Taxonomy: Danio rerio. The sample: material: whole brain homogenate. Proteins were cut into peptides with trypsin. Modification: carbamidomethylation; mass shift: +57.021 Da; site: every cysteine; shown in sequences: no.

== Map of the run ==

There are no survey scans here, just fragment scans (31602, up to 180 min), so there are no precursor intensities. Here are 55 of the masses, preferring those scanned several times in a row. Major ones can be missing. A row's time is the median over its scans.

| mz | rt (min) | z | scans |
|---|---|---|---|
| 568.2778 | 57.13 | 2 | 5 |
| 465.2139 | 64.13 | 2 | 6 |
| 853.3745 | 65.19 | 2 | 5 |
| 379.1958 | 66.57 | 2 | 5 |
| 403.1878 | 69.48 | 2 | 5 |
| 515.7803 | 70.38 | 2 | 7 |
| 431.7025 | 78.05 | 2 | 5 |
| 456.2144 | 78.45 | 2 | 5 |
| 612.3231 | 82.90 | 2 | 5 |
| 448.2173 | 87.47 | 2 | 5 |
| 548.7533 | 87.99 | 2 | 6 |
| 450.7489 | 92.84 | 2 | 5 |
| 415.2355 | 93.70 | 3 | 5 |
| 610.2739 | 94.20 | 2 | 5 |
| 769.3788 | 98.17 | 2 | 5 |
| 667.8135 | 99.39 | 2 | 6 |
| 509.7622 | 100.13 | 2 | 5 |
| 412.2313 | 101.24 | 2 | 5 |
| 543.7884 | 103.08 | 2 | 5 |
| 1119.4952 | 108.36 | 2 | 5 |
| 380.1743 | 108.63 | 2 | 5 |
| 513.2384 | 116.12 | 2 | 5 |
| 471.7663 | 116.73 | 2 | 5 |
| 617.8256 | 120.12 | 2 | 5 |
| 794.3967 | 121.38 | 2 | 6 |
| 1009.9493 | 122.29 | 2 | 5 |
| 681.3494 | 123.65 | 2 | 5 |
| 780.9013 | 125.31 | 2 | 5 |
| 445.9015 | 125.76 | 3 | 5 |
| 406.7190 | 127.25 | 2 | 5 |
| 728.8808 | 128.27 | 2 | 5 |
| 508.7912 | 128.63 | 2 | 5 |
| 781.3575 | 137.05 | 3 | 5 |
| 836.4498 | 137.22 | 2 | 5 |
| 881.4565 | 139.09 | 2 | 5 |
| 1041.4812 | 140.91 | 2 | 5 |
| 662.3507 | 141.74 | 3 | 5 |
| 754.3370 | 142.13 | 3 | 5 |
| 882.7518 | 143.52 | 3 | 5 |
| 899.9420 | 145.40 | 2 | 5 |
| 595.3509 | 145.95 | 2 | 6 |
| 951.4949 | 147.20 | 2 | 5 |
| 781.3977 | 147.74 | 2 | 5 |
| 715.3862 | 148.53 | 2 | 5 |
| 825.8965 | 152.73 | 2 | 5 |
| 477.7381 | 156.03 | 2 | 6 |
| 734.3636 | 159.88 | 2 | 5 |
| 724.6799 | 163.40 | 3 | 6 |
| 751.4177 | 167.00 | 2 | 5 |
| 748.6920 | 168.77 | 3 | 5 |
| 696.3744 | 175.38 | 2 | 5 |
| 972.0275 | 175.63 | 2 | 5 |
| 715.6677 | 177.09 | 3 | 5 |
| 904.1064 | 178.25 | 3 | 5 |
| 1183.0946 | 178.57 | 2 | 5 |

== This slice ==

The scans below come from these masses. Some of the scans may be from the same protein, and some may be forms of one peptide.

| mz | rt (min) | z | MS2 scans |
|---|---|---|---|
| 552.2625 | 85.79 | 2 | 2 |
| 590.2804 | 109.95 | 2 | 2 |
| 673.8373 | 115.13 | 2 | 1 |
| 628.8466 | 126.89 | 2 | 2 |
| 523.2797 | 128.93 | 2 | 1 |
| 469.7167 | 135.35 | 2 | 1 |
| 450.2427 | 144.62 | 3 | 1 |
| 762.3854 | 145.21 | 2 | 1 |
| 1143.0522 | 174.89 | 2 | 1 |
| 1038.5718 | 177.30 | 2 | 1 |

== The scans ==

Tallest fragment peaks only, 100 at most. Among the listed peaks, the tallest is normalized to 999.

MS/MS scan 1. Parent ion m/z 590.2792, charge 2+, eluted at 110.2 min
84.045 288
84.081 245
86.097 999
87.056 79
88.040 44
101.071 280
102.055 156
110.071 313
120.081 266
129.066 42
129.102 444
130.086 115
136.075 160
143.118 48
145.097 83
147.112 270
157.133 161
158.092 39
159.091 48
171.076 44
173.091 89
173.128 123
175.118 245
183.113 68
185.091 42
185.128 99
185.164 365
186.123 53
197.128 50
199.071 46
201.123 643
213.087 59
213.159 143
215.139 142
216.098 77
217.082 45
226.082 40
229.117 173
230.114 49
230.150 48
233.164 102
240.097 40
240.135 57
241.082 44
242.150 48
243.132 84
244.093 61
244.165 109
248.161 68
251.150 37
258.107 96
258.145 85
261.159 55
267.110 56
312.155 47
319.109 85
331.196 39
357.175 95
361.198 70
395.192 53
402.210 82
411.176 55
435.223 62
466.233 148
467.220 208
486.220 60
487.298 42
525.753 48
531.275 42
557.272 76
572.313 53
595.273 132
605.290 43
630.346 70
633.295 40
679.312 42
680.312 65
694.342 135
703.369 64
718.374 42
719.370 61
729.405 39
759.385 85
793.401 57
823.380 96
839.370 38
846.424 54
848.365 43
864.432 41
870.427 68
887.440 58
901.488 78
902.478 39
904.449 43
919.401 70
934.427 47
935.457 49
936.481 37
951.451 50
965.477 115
Assignments:
y1	147.112
y2	248.161
y3	395.192
y4	466.233
y5	595.273
y6	694.342
y7	823.380
y8	951.451
b2	229.117
b3	357.175
b4	486.220
y1-H2O	129.102
y1-NH3	130.086
y2-H2O	230.150
y3-CH4SO	331.196
y5-CH4SO	531.275
y6-CH4SO	630.346
y7-CH4SO	759.385
y8-CH4SO	887.440
y8-NH3	934.427
y8-H2O²⁺	467.220
a1	88.040
a2	201.123
imm(E-H2O)	84.045
imm(K-NH3)	84.081
imm(L/I)	86.097
imm(Q)	101.071
imm(E)	102.055
Top hit: DIQEVEAM(ox)TK
Chance of being right: 99%
Not ruled out: none in contention
Protein: Leucine-rich PPR motif-containing protein, mitochondrial (lrpprc, A0A8N1TT16)

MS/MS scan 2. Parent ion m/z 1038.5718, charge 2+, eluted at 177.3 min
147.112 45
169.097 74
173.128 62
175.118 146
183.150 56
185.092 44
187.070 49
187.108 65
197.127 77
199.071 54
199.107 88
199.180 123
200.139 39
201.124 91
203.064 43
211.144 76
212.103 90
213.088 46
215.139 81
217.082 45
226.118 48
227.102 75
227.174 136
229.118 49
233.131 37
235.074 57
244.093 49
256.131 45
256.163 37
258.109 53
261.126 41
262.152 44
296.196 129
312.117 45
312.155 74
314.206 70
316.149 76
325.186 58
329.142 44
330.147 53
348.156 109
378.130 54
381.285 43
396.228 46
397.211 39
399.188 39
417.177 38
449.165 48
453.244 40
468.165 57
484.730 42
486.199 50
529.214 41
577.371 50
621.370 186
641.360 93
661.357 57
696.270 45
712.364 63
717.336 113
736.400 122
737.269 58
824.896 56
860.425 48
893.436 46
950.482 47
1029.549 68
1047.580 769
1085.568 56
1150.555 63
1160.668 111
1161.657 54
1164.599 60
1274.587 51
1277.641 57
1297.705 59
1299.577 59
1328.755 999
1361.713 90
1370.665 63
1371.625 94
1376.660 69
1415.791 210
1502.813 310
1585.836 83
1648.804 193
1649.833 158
Assignments:
y1	175.118
y5	621.370
y6	736.400
y9	1047.580
y10	1160.668
y12	1328.755
y13	1415.791
y14	1502.813
y15	1649.833
b2	227.174
b3	314.206
b6	661.357
b10	1029.549
b3-H2O	296.196
a2	199.180
internal-PA	169.097
internal-LS-CO	173.128
internal-LP-CO	183.150
internal-SP	185.092
internal-SV	187.108
internal-TI-H2O	197.127
internal-PT	199.107
internal-LS	201.124
internal-LP	211.144
internal-TI	215.139
internal-ID	229.118
internal-LM(ox)-CO	233.131
internal-M(ox)S	235.074
internal-LM(ox)	261.126
internal-DLS	316.149
internal-SLM(ox)-H2O	330.147
internal-SLM(ox)	348.156
Top hit: LLSLM(ox)SSPALPTIDLSVFR
Chance of being right: 99%
Not ruled out: none in contention
Protein: Leucine-rich PPR motif-containing protein, mitochondrial (lrpprc, A0A8N1TT16)

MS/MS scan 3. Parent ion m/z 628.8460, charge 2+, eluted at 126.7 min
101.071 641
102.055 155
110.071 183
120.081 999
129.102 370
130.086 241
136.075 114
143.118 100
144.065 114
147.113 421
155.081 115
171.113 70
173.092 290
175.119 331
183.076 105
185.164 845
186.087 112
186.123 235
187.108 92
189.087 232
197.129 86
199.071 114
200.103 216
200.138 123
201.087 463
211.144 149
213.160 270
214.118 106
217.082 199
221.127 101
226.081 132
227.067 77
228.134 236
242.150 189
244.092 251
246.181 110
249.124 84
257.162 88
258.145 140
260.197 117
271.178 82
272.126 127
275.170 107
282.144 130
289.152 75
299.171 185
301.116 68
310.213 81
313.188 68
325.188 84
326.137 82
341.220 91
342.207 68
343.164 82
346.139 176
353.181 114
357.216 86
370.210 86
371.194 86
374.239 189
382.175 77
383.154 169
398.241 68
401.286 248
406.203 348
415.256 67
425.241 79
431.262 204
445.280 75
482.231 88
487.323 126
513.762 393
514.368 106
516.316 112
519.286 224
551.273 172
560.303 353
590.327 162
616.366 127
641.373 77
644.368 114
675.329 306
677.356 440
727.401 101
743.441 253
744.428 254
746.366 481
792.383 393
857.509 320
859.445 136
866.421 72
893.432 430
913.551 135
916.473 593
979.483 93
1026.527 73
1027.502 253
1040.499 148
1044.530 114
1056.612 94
Assignments:
y1	147.113
y2	260.197
y3	374.239
y4	431.262
y5	560.303
y6	675.329
y7	746.366
y8	859.445
y9	916.473
y10	1044.530
b2	213.160
b3	341.220
b4	398.241
y1-H2O	129.102
y1-NH3	130.086
y3-NH3	357.216
y10-H2O	1026.527
y10-NH3	1027.502
y10-H2O²⁺	513.762
b9-NH3	866.421
b10-H2O	979.483
a2	185.164
internal-GLA	242.150
internal-QGL	299.171
internal-EGN	301.116
internal-QGLA	370.210
imm(Q)	101.071
imm(E)	102.055
Top hit: LVQGLADEGNLK
Chance of being right: 99%
Not ruled out: none in contention
Protein: Leucine-rich PPR motif-containing protein, mitochondrial (lrpprc, A0A8N1TT16)
Apparently also in the isolation window: DTFTDSAIGSSR [z=2] - y1 175.119, b2 217.082, y4 406.203, y5 519.286, y6 590.327, y7 677.356, y8 792.383, y9 893.432, y10 1040.499

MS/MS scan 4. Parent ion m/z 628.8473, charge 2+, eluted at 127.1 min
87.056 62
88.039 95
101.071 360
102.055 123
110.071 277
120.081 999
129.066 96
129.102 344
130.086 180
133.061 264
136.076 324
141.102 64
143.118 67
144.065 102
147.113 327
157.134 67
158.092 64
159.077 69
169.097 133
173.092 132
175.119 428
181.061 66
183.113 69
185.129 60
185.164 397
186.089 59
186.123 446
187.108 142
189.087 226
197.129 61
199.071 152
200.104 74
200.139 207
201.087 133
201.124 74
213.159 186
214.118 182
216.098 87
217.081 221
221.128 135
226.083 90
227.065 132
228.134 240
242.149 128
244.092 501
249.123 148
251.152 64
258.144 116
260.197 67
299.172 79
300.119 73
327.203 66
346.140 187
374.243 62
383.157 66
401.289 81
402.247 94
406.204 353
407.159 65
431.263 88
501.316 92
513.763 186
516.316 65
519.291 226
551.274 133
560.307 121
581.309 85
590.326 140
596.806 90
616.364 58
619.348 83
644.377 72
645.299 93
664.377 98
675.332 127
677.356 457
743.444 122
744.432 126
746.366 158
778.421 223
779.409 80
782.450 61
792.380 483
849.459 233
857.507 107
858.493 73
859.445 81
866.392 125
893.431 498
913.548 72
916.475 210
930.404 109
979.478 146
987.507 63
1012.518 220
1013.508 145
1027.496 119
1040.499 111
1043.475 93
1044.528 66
The same precursor as scan 3 and at about the same time. The peaks in common include scan 3's y3, y4, y5, y6, y7, y8, y9 and y10.
Assignments:
y1	147.113
y2	260.197
y3	374.243
y4	431.263
y5	560.307
y6	675.332
y7	746.366
y8	859.445
y9	916.475
y10	1044.528
b2	213.159
y1-H2O	129.102
y1-NH3	130.086
y10-NH3	1027.496
y10-H2O²⁺	513.763
b10-H2O	979.478
a2	185.164
imm(N)	87.056
imm(D)	88.039
imm(Q)	101.071
imm(E)	102.055
Top hit: LVQGLADEGNLK
Chance of being right: 99%
Not ruled out: none in contention
Protein: Leucine-rich PPR motif-containing protein, mitochondrial (lrpprc, A0A8N1TT16)
Apparently also in the isolation window: DQYANYVVQR [z=2] - y1 175.119, b2 244.092, y3 402.247, b3 407.159, y4 501.316, y5 664.377, y6 778.421, y7 849.459, y8 1012.518

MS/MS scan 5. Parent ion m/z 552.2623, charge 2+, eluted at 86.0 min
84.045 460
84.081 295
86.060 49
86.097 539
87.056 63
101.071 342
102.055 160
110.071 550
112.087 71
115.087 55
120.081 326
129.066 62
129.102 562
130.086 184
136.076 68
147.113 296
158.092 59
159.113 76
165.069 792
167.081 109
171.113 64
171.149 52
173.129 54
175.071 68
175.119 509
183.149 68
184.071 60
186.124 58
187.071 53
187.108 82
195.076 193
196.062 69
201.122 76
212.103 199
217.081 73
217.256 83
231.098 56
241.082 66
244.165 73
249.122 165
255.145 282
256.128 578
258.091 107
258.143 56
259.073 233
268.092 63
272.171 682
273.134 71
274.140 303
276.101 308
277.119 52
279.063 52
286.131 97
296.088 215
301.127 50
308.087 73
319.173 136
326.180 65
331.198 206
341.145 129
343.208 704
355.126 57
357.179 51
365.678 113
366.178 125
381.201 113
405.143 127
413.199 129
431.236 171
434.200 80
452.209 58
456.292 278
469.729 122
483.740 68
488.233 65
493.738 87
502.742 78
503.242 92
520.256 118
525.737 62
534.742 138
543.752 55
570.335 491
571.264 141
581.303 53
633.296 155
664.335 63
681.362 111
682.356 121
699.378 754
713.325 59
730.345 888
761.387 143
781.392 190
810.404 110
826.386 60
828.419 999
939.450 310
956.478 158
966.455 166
Assignments:
y1	175.119
y2	272.171
y3	343.208
y4	456.292
y5	570.335
y6	699.378
y7	828.419
y8	956.478
b2	276.101
b3	405.143
y1-NH3	158.092
y2-NH3	255.145
y3-NH3	326.180
y6-H2O	681.362
y6-NH3	682.356
y7-H2O	810.404
y8-NH3	939.450
b2-CH4SO	212.103
b2-H2O	258.091
b2-NH3	259.073
b3-CH4SO	341.145
precursor-NH3²⁺	543.752
internal-ENL	357.179
imm(E-H2O)	84.045
imm(L/I)	86.097
imm(N)	87.056
imm(Q)	101.071
imm(E)	102.055
imm(R-NH3)	112.087
Top hit: M(ox)QEENLAPR
Chance of being right: 99%
Not ruled out: none in contention
Protein: Leucine-rich PPR motif-containing protein, mitochondrial (lrpprc, A0A8N1TT16)
Apparently also in the isolation window: SSVVPSDGQAR [z=2] - b2 175.071, b3 274.140, y4 431.236, y6 633.296, y7 730.345

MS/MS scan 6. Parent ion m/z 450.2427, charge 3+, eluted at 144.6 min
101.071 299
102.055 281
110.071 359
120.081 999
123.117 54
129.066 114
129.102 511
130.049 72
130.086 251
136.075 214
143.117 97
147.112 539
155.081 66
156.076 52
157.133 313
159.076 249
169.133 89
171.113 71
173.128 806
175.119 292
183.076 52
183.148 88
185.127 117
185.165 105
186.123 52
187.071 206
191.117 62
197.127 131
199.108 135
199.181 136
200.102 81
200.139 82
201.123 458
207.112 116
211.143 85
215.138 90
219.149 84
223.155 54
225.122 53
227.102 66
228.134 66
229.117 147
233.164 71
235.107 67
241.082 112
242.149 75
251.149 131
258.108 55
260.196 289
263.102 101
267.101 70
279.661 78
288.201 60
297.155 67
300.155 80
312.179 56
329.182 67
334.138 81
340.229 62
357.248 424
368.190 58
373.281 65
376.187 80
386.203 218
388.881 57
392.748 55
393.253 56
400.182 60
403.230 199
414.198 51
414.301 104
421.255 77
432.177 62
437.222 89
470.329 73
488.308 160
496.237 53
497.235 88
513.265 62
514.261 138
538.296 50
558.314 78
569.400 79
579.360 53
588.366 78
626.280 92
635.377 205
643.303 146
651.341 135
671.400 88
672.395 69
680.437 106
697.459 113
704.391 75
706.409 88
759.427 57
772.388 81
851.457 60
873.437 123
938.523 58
Assignments:
y1	147.112
y2	260.196
y3	373.281
y4	488.308
y5	635.377
y6	706.409
b2	186.123
b4	386.203
b5	514.261
b6	643.303
y1-H2O	129.102
y1-NH3	130.086
b3-H2O	297.155
b4-H2O	368.190
b5-NH3	497.235
b6-NH3	626.280
internal-GEA	258.108
internal-AFD	334.138
internal-FDI	376.187
internal-AQEA	400.182
imm(Q)	101.071
imm(E)	102.055
imm(F)	120.081
Top hit: KGEAQEAFDILK
Chance of being right: 99%
Not ruled out: none in contention
Protein: Leucine-rich PPR motif-containing protein, mitochondrial (lrpprc, A0A8N1TT16)
Apparently also in the isolation window: SLQVLPLK [z=2] - b2 201.123, b3 329.182, y3 357.248, y4 470.329, y5 569.400, y6 697.459

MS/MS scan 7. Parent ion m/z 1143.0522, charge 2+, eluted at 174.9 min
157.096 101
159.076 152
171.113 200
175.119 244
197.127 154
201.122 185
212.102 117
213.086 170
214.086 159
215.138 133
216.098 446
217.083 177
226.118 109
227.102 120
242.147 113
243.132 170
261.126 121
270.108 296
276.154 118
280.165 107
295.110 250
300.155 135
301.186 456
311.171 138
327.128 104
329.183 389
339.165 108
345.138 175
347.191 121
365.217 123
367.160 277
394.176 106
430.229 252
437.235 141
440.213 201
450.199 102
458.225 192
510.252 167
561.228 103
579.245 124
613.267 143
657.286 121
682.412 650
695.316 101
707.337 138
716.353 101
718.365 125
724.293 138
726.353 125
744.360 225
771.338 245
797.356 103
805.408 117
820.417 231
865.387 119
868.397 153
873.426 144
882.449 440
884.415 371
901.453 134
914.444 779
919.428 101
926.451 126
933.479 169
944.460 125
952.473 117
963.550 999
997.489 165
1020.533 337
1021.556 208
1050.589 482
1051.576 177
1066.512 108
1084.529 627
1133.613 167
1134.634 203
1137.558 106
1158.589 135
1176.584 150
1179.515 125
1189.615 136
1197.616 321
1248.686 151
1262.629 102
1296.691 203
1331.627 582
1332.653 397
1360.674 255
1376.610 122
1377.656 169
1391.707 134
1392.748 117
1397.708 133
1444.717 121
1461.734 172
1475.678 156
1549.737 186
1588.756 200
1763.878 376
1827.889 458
Assignments:
y2	276.154
y3	347.191
y4	510.252
y5	657.286
y6	771.338
y7	884.415
y8	997.489
y9	1084.529
y10	1197.616
y11	1360.674
y12	1461.734
y16	1827.889
y16²⁺	914.444
b2	159.076
b3	216.098
b4	329.183
b5	458.225
y6-CH4SO	707.337
y7-CH4SO	820.417
y9-CH4SO	1020.533
y9-H2O	1066.512
y10-CH4SO	1133.613
y12-NH3	1444.717
y16-CH4SO	1763.878
y16-CH4SO²⁺	882.449
b4-H2O	311.171
b5-H2O	440.213
a4	301.186
a5	430.229
internal-AGI	242.147
internal-GPD	270.108
internal-GIE	300.155
internal-PGPD	367.160
Top hit: SAGIEPGPDTYLSLLNM(ox)YAEK
Chance of being right: 99%
Not ruled out: none in contention
Protein: Leucine-rich PPR motif-containing protein, mitochondrial (lrpprc, A0A8N1TT16)

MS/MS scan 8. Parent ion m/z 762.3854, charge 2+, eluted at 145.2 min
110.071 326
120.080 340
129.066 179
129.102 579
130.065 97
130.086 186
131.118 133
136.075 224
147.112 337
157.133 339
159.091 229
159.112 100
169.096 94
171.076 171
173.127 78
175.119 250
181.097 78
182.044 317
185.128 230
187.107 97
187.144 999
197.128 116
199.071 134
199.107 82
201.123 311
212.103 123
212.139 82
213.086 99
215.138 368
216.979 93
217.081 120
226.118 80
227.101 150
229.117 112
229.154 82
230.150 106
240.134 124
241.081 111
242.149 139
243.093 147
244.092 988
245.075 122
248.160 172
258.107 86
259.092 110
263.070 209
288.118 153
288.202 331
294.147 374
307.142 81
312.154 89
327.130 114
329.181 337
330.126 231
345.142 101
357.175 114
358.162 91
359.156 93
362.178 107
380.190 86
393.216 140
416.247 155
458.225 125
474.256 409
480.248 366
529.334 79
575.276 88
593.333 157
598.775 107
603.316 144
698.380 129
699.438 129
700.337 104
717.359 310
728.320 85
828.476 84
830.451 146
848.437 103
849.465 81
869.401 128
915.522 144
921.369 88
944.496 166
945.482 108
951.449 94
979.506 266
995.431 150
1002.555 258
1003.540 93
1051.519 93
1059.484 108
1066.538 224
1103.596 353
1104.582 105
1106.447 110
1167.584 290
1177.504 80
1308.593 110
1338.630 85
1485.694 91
Assignments:
y1	147.112
y2	294.147
y3	393.216
y4	480.248
y5	593.333
y9	979.506
y10	1066.538
y11	1167.584
b2	129.066
b3	244.092
b4	357.175
b5	458.225
y1-H2O	129.102
y1-NH3	130.086
y2-CH4SO	230.150
y4-CH4SO	416.247
y5-CH4SO	529.334
y7-CH4SO	699.438
y8-CH4SO	828.476
y11-CH4SO	1103.596
a4	329.181
Top hit: AGDITSSEGILSVM(ox)K
Chance of being right: 99%
Not ruled out: none in contention
Protein: Leucine-rich PPR motif-containing protein, mitochondrial (lrpprc, A0A8N1TT16)

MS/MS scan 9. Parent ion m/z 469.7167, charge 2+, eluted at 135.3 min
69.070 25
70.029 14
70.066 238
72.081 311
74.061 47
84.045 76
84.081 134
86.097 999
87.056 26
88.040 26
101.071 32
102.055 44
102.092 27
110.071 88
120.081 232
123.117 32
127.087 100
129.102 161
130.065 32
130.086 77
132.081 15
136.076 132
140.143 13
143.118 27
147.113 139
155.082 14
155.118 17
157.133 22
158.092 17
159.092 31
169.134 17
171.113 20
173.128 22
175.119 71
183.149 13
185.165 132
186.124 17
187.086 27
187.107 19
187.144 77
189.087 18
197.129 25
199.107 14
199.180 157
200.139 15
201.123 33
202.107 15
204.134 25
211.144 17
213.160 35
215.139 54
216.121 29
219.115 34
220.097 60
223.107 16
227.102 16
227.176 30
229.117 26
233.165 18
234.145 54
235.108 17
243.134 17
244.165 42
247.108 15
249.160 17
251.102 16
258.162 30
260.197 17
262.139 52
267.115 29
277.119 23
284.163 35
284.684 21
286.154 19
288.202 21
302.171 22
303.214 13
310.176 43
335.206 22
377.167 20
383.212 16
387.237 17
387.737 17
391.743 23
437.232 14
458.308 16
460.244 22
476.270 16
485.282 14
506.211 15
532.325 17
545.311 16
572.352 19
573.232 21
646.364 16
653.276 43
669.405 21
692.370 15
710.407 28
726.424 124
Assignments:
y1	147.113
y2	262.139
y3	377.167
y4	506.211
y5	653.276
b2	286.154
y1-H2O	129.102
y1-NH3	130.086
a2	258.162
imm(V)	72.081
imm(E-H2O)	84.045
imm(K-NH3)	84.081
imm(D)	88.040
imm(E)	102.055
imm(F)	120.081
imm(W)	159.092
Top hit: VWFEDDK
Chance of being right: 99%
Not ruled out: none in contention
Protein: Leucine-rich PPR motif-containing protein, mitochondrial (lrpprc, A0A8N1TT16)

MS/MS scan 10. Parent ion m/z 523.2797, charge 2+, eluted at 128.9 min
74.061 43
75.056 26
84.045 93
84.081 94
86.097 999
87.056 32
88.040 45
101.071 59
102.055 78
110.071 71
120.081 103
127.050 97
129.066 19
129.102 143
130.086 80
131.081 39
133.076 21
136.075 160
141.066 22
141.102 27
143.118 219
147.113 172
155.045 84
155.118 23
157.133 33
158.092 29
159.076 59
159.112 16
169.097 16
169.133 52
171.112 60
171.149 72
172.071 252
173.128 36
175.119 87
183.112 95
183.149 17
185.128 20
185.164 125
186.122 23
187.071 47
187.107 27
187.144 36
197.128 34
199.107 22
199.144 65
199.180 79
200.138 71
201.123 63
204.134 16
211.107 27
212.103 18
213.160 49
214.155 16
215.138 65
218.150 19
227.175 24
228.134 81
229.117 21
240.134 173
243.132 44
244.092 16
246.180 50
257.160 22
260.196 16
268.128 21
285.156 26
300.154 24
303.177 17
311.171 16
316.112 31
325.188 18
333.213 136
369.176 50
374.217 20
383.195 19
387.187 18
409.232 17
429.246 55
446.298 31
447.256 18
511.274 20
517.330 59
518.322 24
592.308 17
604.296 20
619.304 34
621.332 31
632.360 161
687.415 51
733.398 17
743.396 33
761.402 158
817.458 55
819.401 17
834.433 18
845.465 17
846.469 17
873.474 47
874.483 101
Assignments:
y1	147.113
y2	246.180
y3	333.213
y4	446.298
y5	517.330
y6	632.360
y7	761.402
y8	874.483
b2	172.071
b3	285.156
y1-H2O	129.102
y1-NH3	130.086
y7-H2O	743.396
b2-NH3	155.045
b3-NH3	268.128
a3	257.160
internal-DAI	300.154
internal-EDA	316.112
internal-DAIS	387.187
imm(E-H2O)	84.045
imm(K-NH3)	84.081
imm(L/I)	86.097
imm(N)	87.056
imm(D)	88.040
imm(E)	102.055
Top hit: GNIEDAISVK
Chance of being right: 99%
Not ruled out: none in contention
Protein: Leucine-rich PPR motif-containing protein, mitochondrial (lrpprc, A0A8N1TT16)

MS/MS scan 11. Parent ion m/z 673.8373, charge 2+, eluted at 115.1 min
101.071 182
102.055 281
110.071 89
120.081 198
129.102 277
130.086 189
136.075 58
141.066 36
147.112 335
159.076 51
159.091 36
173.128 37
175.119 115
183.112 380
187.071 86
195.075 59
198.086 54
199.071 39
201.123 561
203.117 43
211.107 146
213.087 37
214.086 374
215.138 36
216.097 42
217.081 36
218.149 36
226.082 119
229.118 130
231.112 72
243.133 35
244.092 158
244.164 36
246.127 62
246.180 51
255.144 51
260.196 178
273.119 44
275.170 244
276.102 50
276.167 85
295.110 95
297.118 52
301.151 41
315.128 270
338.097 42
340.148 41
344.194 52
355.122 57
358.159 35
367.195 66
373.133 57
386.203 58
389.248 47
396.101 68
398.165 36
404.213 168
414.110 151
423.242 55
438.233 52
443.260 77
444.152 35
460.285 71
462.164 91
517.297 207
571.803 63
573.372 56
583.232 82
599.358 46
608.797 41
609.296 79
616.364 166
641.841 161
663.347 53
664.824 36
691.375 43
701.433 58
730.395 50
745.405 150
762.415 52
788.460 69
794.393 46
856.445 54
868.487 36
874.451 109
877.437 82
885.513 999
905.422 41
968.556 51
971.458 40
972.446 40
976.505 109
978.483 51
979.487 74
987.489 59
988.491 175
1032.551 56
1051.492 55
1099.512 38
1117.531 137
Assignments:
y1	175.119
y2	276.167
y3	389.248
y4	460.285
y5	573.372
y6	701.433
y7	788.460
y8	885.513
y8²⁺	443.260
y9	1032.551
b2	187.071
b3	315.128
b4	462.164
y8-NH3	868.487
y10-H2O²⁺	571.803
b3-H2O	297.118
b4-CH4SO	398.165
b4-H2O	444.152
a2	159.076
precursor-CH4SO²⁺	641.841
imm(Q)	101.071
Top hit: ADQM(ox)PSQLAITR
Chance of being right: 90%
Not ruled out: none in contention
Protein: Leucine-rich PPR motif-containing protein, mitochondrial (lrpprc, A0A8N1TT16)
Apparently also in the isolation window: EVENEEVLEGAK [z=2] - y1 147.112, y2 218.149, b2 229.118, y3 275.170, b3 358.159, y4 404.213, y5 517.297, y6 616.364, y7 745.405, y8 874.451, y9 988.491, y10 1117.531

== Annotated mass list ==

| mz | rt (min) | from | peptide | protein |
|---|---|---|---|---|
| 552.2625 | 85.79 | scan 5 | M(ox)QEENLAPR | lrpprc |
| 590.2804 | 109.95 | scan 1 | DIQEVEAM(ox)TK | lrpprc |
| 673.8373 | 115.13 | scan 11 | ADQM(ox)PSQLAITR | lrpprc |
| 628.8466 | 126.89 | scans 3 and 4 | LVQGLADEGNLK | lrpprc |
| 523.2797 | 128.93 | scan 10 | GNIEDAISVK | lrpprc |
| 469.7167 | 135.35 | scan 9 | VWFEDDK | lrpprc |
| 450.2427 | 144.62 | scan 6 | KGEAQEAFDILK | lrpprc |
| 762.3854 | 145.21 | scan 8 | AGDITSSEGILSVM(ox)K | lrpprc |
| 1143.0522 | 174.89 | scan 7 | SAGIEPGPDTYLSLLNM(ox)YAEK | lrpprc |
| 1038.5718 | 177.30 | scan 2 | LLSLM(ox)SSPALPTIDLSVFR | lrpprc |

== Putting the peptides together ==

- Scans 1, 2, 3, 4, 5, 6, 7, 8, 9, 10 and 11: 10 peptides of Leucine-rich PPR motif-containing protein, mitochondrial (lrpprc, A0A8N1TT16). These scans cover residues 264-299, 546-564, 1008-1016, 1041-1047, 1086-1097, 1122-1131 and 1174-1207 of its 1436 residues.